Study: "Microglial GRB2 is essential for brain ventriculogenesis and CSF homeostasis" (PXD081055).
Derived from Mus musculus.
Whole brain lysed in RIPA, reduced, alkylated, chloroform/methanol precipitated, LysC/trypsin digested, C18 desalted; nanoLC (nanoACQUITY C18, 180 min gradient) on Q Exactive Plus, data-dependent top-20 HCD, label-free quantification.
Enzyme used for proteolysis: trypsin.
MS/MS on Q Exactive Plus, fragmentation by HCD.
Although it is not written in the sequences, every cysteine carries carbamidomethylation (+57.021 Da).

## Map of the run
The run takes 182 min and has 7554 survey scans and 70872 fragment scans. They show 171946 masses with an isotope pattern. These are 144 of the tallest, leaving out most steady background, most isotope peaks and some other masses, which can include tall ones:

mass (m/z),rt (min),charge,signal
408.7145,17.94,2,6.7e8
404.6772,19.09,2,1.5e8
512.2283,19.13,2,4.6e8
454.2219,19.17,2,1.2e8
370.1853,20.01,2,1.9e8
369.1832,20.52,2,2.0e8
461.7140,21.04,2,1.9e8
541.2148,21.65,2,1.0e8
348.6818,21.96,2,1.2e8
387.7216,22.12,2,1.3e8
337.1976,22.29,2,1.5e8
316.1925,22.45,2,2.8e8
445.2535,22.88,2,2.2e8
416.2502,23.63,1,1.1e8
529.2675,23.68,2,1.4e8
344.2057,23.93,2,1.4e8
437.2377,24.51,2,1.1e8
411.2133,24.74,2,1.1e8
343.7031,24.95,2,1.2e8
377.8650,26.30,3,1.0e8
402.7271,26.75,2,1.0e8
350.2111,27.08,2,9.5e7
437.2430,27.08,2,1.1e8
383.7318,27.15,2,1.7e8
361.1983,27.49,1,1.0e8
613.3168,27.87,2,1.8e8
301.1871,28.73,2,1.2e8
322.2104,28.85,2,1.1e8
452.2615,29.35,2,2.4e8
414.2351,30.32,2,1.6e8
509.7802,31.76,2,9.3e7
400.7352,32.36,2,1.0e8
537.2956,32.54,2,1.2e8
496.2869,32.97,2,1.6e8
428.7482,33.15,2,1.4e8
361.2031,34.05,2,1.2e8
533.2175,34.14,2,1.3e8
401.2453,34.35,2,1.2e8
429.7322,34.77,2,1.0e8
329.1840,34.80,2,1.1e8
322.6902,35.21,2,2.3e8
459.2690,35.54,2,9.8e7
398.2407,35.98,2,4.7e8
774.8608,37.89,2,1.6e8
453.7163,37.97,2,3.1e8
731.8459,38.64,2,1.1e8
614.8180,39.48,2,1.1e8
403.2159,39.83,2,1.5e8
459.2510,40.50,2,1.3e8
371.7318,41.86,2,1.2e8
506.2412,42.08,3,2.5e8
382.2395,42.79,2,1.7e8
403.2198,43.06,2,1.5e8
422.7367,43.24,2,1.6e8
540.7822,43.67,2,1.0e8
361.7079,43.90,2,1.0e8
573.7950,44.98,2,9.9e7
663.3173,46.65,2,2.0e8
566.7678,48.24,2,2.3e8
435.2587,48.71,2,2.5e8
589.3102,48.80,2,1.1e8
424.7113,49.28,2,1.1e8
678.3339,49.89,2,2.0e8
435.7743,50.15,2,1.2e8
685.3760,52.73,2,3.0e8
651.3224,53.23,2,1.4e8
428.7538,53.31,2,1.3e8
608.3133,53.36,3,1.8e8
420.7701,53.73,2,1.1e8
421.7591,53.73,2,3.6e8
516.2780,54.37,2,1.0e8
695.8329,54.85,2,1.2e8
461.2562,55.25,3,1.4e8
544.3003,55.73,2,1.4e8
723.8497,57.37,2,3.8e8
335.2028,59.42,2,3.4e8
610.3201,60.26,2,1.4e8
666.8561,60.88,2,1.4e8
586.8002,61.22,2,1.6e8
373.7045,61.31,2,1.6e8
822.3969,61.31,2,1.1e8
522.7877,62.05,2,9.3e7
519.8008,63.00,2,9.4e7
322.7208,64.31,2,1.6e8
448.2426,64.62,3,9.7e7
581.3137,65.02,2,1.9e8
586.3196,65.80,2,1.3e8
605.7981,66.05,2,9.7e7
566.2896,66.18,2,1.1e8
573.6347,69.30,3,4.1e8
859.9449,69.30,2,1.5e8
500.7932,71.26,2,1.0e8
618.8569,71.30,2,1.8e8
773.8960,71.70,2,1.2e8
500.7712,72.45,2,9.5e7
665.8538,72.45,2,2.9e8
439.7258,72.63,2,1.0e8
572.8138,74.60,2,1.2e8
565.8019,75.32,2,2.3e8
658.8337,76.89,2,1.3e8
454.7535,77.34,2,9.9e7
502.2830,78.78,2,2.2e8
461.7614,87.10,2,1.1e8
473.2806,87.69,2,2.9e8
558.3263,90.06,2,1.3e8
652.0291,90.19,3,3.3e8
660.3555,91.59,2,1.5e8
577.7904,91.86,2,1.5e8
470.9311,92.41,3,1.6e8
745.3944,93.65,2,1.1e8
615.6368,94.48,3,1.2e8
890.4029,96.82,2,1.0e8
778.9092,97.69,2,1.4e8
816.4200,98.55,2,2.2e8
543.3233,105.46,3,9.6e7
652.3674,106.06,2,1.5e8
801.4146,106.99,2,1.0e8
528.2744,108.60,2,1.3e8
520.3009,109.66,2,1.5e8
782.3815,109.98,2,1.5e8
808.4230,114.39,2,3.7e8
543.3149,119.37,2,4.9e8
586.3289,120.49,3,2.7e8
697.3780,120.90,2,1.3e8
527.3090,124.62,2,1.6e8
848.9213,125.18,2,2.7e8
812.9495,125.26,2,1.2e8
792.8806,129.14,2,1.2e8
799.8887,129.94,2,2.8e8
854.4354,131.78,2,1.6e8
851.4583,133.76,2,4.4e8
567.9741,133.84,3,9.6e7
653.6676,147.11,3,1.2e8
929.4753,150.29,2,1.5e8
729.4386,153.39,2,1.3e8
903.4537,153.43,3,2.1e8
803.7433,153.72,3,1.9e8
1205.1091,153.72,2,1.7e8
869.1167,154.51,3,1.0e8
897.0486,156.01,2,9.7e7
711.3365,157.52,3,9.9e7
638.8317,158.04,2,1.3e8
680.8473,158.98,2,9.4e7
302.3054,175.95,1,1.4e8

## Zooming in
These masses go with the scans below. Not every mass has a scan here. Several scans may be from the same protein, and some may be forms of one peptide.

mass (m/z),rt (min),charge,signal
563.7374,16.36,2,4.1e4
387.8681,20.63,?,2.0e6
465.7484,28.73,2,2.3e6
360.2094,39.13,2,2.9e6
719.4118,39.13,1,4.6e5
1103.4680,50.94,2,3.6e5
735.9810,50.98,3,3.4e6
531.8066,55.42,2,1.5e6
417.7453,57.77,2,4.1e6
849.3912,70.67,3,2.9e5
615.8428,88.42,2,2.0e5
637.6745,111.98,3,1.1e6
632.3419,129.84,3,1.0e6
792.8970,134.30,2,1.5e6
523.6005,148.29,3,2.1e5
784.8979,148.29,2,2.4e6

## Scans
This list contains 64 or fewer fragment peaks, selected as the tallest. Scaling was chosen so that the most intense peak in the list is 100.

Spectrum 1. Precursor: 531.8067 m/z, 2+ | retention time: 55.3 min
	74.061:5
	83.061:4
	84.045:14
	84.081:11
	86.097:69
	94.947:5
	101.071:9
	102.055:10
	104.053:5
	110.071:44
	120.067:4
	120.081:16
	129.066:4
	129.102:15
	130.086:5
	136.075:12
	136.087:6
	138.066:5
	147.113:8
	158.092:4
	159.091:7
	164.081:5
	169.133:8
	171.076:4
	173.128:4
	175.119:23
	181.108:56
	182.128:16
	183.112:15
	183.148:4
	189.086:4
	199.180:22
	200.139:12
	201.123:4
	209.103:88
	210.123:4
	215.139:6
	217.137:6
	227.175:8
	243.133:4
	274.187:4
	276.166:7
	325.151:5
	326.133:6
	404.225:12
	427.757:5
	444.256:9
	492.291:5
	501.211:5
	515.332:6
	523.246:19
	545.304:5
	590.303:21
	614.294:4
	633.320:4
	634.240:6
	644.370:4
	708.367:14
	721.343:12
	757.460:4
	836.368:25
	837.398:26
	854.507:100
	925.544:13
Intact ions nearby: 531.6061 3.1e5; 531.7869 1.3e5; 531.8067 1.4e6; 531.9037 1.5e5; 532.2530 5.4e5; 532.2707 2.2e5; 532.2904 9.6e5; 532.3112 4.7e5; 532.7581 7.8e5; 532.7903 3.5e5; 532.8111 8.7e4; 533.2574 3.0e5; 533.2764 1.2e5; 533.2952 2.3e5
Peak annotations: y1 +R 175.12 | y2 +V 274.19 | y4 +QL 515.33 | y5 +E 644.37 | y6 +L 757.46 | y7 +P 854.51 | y7^2 427.76 | y8 +A 925.54 | b2 +HA 209.10 | b4^2 +PL 210.12 | y1-17 158.09 | a2 181.11 | LE-28 internal 215.14 | LE internal 243.13 | immonium E-18 84.05 | immonium L/I 86.10 | immonium Q 101.07 | immonium E 102.06 | immonium H 110.07
Potential peptides:
1. HAPLEQLVR 0.99
Protein: Numb-like protein (Numbl, O08919)

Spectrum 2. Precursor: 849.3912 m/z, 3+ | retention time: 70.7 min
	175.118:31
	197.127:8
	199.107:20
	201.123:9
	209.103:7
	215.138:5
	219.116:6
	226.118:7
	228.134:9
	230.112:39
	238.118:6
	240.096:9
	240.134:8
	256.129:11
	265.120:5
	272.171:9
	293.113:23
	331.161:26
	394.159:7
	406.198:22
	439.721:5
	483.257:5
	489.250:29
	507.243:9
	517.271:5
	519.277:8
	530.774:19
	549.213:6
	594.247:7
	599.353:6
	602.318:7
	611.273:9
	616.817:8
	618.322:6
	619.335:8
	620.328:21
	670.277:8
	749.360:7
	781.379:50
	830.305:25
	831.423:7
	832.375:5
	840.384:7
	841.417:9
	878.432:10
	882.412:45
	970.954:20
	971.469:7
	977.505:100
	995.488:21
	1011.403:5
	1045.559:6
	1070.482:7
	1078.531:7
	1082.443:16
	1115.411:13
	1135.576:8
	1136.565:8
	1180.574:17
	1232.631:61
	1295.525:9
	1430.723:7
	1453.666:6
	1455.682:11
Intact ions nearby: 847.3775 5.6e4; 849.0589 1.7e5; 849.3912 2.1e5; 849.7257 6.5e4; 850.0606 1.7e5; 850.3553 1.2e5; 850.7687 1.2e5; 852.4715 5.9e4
Peak annotations: y1 +R 175.12 | y4 +QVD 517.27 | y5 +T 618.32 | y6 +Y 781.38 | y8 +PV 977.51 | y8^2 489.25 | y10 +GT 1135.58 | y11 +P 1232.63 | y11^2 616.82 | y13 +PT 1430.72 | b5 670.28 | b6 +C 830.31 | y9-18^2 530.77 | b9-18^2 549.21 | b11-18 1295.53 | PV internal 197.13 | PT internal 199.11 | PQ internal 226.12 | QV internal 228.13 | TQ internal 230.11 | TPG-18 internal 238.12 | TPG internal 256.13 | YT internal 265.12
Potential peptides:
1. CPQHFCPTSPTPGTPVYTQVDR at M+1 0.90
Protein: Kinase suppressor of Ras 2 (Ksr2, Q3UVC0)

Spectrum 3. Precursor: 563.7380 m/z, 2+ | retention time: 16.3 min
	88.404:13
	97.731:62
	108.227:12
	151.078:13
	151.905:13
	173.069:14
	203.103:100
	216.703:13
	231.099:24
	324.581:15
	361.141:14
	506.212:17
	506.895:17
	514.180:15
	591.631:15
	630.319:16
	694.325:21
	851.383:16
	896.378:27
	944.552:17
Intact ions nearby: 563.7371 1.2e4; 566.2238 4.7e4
Peak annotations: y7 694.33 | y9 +SD 896.38 | b2 +TE 231.10 | y7-64 630.32 | a2 203.10
Potential peptides:
1. TESDGAGTM(ox)NK 0.60
Protein: Numb-like protein (Numbl, O08919), if the peptide is right

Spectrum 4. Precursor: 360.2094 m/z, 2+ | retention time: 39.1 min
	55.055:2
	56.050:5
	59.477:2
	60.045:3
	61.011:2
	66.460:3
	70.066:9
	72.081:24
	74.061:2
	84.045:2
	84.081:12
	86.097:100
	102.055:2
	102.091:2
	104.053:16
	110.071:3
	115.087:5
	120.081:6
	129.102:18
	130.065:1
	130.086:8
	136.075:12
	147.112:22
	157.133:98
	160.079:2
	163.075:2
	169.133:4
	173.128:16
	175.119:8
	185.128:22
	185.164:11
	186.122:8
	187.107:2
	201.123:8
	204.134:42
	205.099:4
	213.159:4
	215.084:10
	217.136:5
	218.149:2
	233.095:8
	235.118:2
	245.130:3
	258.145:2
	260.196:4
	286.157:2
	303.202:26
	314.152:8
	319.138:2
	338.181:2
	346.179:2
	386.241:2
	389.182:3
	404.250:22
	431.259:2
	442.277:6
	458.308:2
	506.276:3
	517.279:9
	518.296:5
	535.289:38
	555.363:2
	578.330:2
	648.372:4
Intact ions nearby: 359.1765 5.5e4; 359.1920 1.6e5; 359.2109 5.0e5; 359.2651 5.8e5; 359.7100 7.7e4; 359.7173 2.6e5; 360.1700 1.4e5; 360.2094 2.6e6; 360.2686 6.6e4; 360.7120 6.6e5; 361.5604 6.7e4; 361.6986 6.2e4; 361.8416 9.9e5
Peak annotations: y1 +K 147.11 | y2 +G 204.13 | y3 +V 303.20 | y4 +T 404.25 | y5 +M 535.29 | y6 +L 648.37 | b2 +AL 185.13 | y1-18 129.10 | y1-17 130.09 | y2-18 186.12 | y2-17 187.11 | y4-18 386.24 | y5-18 517.28 | a2 157.13 | TV-28 internal 173.13 | TV internal 201.12 | MT-28 internal 205.10 | MT-18 internal 215.08 | LM-28 internal 217.14 | MT internal 233.10 | LM internal 245.13 | TVG internal 258.15 | LMT internal 346.18 | MTVG internal 389.18 | immonium V 72.08 | immonium T 74.06 | immonium K-17 84.08 | immonium L/I 86.10 | immonium M 104.05
Potential peptides:
1. ALMTVGK 0.99
Protein: Asparagine--tRNA ligase, cytoplasmic (Nars1, Q8BP47)

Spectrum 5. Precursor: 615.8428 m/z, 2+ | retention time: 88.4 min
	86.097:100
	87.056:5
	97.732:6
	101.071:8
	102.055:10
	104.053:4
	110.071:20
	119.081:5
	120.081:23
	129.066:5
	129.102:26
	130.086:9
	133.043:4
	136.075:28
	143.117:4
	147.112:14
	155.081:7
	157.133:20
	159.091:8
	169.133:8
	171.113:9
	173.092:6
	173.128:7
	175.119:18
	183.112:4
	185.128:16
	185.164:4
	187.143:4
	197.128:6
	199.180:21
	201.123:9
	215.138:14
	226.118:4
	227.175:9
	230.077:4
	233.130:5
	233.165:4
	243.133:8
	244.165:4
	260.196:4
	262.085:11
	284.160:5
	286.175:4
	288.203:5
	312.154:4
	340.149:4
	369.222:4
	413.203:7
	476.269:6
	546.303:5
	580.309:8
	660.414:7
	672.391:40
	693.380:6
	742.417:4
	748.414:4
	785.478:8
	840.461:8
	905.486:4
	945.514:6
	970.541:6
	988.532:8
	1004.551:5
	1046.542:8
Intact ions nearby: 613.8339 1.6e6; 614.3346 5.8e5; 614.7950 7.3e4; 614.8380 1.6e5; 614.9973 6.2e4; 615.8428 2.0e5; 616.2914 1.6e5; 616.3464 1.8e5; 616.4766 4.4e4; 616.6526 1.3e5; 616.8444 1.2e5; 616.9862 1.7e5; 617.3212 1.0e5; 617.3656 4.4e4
Peak annotations: y1 +K 147.11 | y2 +L 260.20 | y4 +SE 476.27 | y6 +PV 672.39 | y7 +I 785.48 | y8 +C 945.51 | b2 +AL 185.13 | b3 +T 286.18 | y1-18 129.10 | y1-17 130.09 | a2 157.13 | PVS internal 284.16 | PVSE internal 413.20 | immonium L/I 86.10 | immonium E 102.06 | immonium C(cam) 133.04
Potential peptides:
1. ALTCIPVSELK 0.99
Protein: Peptide-N(4)-(N-acetyl-beta-glucosaminyl)asparagine amidase (Ngly1, Q9JI78)

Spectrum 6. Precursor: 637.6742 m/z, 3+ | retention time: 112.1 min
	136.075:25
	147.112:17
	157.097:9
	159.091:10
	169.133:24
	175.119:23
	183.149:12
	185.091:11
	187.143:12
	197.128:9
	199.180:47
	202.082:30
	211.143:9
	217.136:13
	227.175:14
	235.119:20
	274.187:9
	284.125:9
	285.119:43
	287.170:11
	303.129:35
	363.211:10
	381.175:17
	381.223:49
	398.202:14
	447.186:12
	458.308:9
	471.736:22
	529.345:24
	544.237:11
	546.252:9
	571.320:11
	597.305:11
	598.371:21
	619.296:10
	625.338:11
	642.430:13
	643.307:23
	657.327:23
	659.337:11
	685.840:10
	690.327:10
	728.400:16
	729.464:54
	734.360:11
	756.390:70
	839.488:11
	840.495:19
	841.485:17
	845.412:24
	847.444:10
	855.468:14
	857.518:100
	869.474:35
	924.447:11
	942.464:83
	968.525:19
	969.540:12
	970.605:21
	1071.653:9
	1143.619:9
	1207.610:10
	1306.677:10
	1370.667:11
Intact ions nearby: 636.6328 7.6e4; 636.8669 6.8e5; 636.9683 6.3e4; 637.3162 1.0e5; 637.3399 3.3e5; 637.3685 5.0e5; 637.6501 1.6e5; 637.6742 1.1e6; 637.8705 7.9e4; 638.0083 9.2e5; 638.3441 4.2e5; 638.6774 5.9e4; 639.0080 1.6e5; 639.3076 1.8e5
Peak annotations: y1 +K 147.11 | y3^2 +VF 197.13 | y5 +GM(ox) 597.31 | y6 +H 734.36 | y7 +L 847.44 | y11 1207.61 | y12 +Y 1370.67 | y12^2 685.84 | b2 +IL 227.18 | y11-64 1143.62 | y12-64 1306.68 | a2 199.18 | immonium Y 136.08
Potential peptides:
1. ILGSGIYSSSVLHGM(ox)VFK 0.90
Protein: T-complex protein 1 subunit theta (Cct8, P42932)
Further peaks fit a co-eluting peptide: LPPGEYVLVPSTFEPHK (3+, m/z 637.34): b2 211.14 | y3 381.22 | b6 657.33 | b7 756.39 | y7 845.41 | b8 869.47 | y8 942.46

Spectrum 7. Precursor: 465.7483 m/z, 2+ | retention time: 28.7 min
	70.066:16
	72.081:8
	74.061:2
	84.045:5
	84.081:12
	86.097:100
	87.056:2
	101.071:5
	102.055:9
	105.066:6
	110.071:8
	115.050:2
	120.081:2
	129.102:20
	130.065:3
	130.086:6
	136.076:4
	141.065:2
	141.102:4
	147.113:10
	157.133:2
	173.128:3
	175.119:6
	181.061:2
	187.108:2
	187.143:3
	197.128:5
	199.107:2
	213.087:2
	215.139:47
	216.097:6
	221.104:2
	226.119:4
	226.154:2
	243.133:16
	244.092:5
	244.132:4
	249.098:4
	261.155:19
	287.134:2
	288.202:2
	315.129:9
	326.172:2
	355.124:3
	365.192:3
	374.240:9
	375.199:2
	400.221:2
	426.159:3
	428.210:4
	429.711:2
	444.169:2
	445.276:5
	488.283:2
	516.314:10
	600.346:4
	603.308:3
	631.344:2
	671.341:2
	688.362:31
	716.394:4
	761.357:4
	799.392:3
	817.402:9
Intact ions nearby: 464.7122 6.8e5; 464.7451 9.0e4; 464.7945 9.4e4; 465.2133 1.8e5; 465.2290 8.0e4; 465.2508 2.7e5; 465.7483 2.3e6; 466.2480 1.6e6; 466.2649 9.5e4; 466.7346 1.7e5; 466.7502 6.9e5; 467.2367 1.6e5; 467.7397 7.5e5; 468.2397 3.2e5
Peak annotations: y1 +K 147.11 | y2 +N 261.16 | y3 +L 374.24 | y4 +A 445.28 | y5 +A 516.31 | y6 +D 631.34 | y7 +G 688.36 | y8 +E 817.40 | b2 +LE 243.13 | y1-18 129.10 | y1-17 130.09 | y2-17 244.13 | y7-17 671.34 | y8-18 799.39 | a2 215.14 | GDA internal 244.09 | GDAA internal 315.13 | immonium E-18 84.05 | immonium K-17 84.08 | immonium L/I 86.10 | immonium N 87.06 | immonium E 102.06
Potential peptides:
1. LEGDAALNK 0.99
Protein: Protein SGT1 homolog (Sugt1, Q9CX34)
Further peaks fit a co-eluting peptide: SQLDINNK (2+, m/z 466.25): b2 216.10 | y3 375.20 | y4 488.28 | y5 603.31 | y6 716.39

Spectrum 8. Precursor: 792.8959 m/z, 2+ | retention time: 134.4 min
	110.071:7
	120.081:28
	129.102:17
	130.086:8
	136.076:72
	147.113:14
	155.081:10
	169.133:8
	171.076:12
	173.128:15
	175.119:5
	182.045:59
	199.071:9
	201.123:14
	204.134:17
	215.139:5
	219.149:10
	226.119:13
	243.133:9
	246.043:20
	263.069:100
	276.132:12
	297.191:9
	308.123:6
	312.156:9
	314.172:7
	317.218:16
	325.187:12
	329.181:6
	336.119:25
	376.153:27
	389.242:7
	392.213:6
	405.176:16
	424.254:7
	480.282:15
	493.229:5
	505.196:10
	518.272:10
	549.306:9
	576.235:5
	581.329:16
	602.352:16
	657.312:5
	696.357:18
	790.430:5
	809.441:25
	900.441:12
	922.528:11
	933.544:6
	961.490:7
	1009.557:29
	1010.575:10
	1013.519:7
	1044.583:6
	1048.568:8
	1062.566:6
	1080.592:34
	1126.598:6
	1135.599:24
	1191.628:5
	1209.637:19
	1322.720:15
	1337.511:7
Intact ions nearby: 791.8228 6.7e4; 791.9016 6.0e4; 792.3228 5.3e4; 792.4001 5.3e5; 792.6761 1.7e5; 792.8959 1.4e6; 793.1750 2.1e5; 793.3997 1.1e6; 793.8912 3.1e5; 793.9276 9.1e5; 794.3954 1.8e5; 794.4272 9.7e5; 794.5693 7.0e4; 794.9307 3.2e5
Peak annotations: y1 +K 147.11 | y2 +G 204.13 | y3 +L 317.22 | y4 +Y 480.28 | y5 +T 581.33 | y6 +D 696.36 | y7 +L 809.44 | y8 +I 922.53 | y9 +S 1009.56 | y10 +A 1080.59 | y11 +E 1209.64 | y12 +L 1322.72 | b2 +DM(ox) 263.07 | b3 +L 376.15 | b4 +E 505.20 | b5 +A 576.24 | y1-18 129.10 | y1-17 130.09 | y11-18 1191.63 | b2-64 199.07 | b3-64 312.16 | SI-28 internal 173.13 | SI internal 201.12 | LE-28 internal 215.14 | LE internal 243.13 | LEA internal 314.17 | LDTY internal 493.23 | immonium Y 136.08
Potential peptides:
1. DM(ox)LEASILDTYLGK 0.99
Protein: T-complex protein 1 subunit theta (Cct8, P42932)

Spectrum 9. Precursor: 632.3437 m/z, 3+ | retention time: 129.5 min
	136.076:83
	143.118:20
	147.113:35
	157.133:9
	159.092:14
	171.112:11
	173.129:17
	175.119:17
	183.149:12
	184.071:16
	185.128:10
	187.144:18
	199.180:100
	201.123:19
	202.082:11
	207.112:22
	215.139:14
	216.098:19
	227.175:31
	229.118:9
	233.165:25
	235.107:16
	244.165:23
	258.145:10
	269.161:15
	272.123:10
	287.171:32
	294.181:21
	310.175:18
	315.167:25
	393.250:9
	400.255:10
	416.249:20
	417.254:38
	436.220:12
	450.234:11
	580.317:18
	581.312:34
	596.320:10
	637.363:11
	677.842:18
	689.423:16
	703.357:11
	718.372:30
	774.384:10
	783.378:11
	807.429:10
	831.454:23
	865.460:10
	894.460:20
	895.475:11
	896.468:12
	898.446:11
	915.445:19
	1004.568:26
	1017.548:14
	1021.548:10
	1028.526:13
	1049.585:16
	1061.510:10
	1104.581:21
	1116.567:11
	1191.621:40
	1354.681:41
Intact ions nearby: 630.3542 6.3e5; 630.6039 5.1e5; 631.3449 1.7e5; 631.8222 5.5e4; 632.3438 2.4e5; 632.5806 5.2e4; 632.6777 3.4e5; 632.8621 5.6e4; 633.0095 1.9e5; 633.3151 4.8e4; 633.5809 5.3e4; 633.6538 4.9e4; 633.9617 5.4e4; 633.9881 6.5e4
Against scan 6, the neutral mass is about 15.99 Da lighter. Recurring here: scan 6's b2 and y1. Shifted by that mass: scan 6's y5 to 581.31, y6 to 718.37, y7 to 831.45, y11 to 1191.62, y12 to 1354.68.
Peak annotations: y1 +K 147.11 | y2 +F 294.18 | y3 +V 393.25 | y5 +GM 581.31 | y6 +H 718.37 | y7 +L 831.45 | y9 +SV 1017.55 | y10 +S 1104.58 | y11 +S 1191.62 | y12 +Y 1354.68 | y12^2 677.84 | b2 +IL 227.18 | a2 199.18 | LG-28 internal 143.12 | LG internal 171.11 | GSG-18 internal 184.07 | GSG internal 202.08 | LGS internal 258.15 | LGSG internal 315.17 | immonium Y 136.08
Potential peptides:
1. ILGSGIYSSSVLHGMVFK 0.99
Protein: T-complex protein 1 subunit theta (Cct8, P42932)

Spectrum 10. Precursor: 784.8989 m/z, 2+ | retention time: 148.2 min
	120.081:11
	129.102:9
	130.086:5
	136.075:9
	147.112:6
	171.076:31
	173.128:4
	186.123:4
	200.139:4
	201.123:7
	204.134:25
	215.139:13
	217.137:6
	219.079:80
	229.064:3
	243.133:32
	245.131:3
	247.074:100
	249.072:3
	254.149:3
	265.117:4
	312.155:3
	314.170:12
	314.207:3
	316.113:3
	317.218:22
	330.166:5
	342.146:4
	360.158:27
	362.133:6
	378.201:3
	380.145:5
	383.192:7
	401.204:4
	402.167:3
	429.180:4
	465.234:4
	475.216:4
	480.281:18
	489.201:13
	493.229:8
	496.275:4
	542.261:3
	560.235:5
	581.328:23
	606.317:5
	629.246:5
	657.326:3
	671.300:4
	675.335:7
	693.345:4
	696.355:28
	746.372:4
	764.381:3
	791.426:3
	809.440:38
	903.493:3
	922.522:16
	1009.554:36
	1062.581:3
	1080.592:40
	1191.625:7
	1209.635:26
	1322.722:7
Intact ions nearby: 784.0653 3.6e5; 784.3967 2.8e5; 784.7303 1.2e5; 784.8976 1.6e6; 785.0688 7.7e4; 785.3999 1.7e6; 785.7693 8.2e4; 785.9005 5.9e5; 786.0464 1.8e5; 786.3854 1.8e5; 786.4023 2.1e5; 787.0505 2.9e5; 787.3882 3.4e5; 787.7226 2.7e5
Compared with scan 8, the neutral mass is about 15.99 Da lighter. Recurring here: that scan's y5, y6, y7, y8, y9, y10, y11 and y12. Shifted by that mass: scan 8's b2 to 247.07, b3 to 360.16, b4 to 489.20, b5 to 560.24.
Peak annotations: y1 +K 147.11 | y2 +G 204.13 | y3 +L 317.22 | y4 +Y 480.28 | y5 +T 581.33 | y6 +D 696.36 | y7 +L 809.44 | y8 +I 922.52 | y9 +S 1009.55 | y10 +A 1080.59 | y11 +E 1209.64 | y12 +L 1322.72 | b2 +DM 247.07 | b3 +L 360.16 | b4 +E 489.20 | b5 +A 560.24 | y1-18 129.10 | y1-17 130.09 | y2-18 186.12 | y7-18 791.43 | y9-18^2 496.28 | y10-18 1062.58 | y11-18 1191.63 | b2-18 229.06 | b3-18 342.15 | a2 219.08 | SI-28 internal 173.13 | SI internal 201.12 | LE-28 internal 215.14 | ML-28 internal 217.14 | LE internal 243.13 | ML internal 245.13 | TY internal 265.12 | LDT-18 internal 312.16 | LEA internal 314.17 | SIL internal 314.21 | LDT internal 330.17 | DTY-18 internal 362.13 | TYL internal 378.20 | DTY internal 380.15 | LEAS internal 401.20 | LDTY internal 493.23 | immonium Y 136.08
Potential peptides:
1. DMLEASILDTYLGK 0.99
Protein: T-complex protein 1 subunit theta (Cct8, P42932)

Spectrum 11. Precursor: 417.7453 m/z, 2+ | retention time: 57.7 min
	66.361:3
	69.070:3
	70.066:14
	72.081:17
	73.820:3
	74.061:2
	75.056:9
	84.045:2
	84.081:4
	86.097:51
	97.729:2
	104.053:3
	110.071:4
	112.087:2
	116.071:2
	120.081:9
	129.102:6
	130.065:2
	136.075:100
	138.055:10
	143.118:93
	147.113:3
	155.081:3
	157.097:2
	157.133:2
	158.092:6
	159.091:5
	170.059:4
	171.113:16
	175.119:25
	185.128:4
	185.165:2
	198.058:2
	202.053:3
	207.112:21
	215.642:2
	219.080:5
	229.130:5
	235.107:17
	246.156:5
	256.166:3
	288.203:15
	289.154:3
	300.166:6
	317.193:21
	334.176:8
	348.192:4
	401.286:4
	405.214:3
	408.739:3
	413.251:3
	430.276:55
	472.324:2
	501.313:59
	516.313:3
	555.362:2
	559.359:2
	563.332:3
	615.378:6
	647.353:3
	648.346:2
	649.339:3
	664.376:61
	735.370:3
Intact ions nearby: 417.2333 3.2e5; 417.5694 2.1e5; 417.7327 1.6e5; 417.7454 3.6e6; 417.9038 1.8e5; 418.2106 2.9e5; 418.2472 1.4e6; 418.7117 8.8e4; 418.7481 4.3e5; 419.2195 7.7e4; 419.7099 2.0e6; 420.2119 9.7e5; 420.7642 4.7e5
Peak annotations: y1 +R 175.12 | y2 +A 246.16 | y3 +A 317.19 | y4 +L 430.28 | y4^2 215.64 | y5 +A 501.31 | y6 +Y 664.38 | b2 +GI 171.11 | b3 +Y 334.18 | b4 +A 405.21 | y1-17 158.09 | y2-17 229.13 | y3-17 300.17 | y4-17 413.25 | y6-17 647.35 | a2 143.12 | precursor-18^2 408.74 | AL-28 internal 157.13 | AL internal 185.13 | YA-28 internal 207.11 | YA internal 235.11 | ALA internal 256.17 | IYA internal 348.19 | immonium L/I 86.10 | immonium R-17 112.09 | immonium Y 136.08
Potential peptides:
1. GIYALAAR 0.99
Protein: Kinesin-like protein KIF2A (Kif2a, P28740)

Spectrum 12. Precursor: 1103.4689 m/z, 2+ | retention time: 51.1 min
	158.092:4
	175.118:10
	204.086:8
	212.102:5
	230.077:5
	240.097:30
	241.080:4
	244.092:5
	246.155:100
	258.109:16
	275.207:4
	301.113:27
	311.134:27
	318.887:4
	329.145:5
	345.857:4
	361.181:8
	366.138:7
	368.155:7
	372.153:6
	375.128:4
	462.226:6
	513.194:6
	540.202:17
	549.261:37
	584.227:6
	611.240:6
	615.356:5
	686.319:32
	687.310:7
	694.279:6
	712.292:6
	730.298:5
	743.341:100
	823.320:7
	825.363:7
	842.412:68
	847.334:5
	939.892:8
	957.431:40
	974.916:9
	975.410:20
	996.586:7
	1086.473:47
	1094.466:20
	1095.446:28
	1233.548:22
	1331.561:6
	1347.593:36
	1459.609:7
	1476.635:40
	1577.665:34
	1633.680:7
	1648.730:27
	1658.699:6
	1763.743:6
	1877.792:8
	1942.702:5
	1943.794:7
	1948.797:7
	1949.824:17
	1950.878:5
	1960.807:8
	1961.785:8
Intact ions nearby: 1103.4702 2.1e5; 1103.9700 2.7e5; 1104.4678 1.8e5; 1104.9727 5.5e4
Peak annotations: y1 +R 175.12 | y2 +A 246.16 | y3 +D 361.18 | y4 +T 462.23 | y5 +S 549.26 | y6 +H 686.32 | y7 +G 743.34 | y8 +V 842.41 | y9 +D 957.43 | y10 +E 1086.47 | y11 +F 1233.55 | y12 +N 1347.59 | y13 +E 1476.64 | y14 +T 1577.67 | y15 +A 1648.73 | y16 +D 1763.74 | y18 +GG 1877.79 | y19 +A 1948.80 | y19^2 974.92 | b2 +EQ 258.11 | b3 +A 329.15 | b8 730.30 | b19 1960.81 | y1-17 158.09 | y13-17 1459.61 | b2-18 240.10 | b2-17 241.08 | b3-18 311.13 | b4-18 368.16 | b6-18 540.20 | b7-18 611.24 | b8-18 712.29 | precursor-18^2 1094.47 | GGD internal 230.08 | EN internal 244.09 | AGGD internal 301.11 | y19^2 iso1 975.41
Potential peptides:
1. EQAGGDATENFEDVGHSTDAR 0.99
Protein: Cytochrome b5 (Cyb5a, P56395)

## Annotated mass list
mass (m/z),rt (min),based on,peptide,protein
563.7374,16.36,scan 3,TESDGAGTM(ox)NK (uncertain),"Numbl, if the peptide is right"
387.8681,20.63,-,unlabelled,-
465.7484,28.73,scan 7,LEGDAALNK,Sugt1
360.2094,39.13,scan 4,ALMTVGK,Nars1
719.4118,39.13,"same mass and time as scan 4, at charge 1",ALMTVGK,Nars1
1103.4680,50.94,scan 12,EQAGGDATENFEDVGHSTDAR,Cyb5a
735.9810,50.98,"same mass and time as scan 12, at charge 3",EQAGGDATENFEDVGHSTDAR,Cyb5a
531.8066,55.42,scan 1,HAPLEQLVR,Numbl
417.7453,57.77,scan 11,GIYALAAR,Kif2a
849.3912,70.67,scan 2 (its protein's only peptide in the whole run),CPQHFCPTSPTPGTPVYTQVDR at M+1,Ksr2 (rests on one peptide)
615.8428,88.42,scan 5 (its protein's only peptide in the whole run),ALTCIPVSELK,Ngly1 (rests on one peptide)
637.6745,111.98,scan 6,ILGSGIYSSSVLHGM(ox)VFK,Cct8
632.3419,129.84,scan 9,ILGSGIYSSSVLHGMVFK,Cct8
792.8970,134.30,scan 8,DM(ox)LEASILDTYLGK,Cct8
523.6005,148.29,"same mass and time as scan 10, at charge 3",DMLEASILDTYLGK,Cct8
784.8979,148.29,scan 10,DMLEASILDTYLGK,Cct8

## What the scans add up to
- Scans 6, 8, 9 and 10: 2 peptides of T-complex protein 1 subunit theta (Cct8, P42932). These scans cover residues 207-224 and 491-504 of its 548 residues.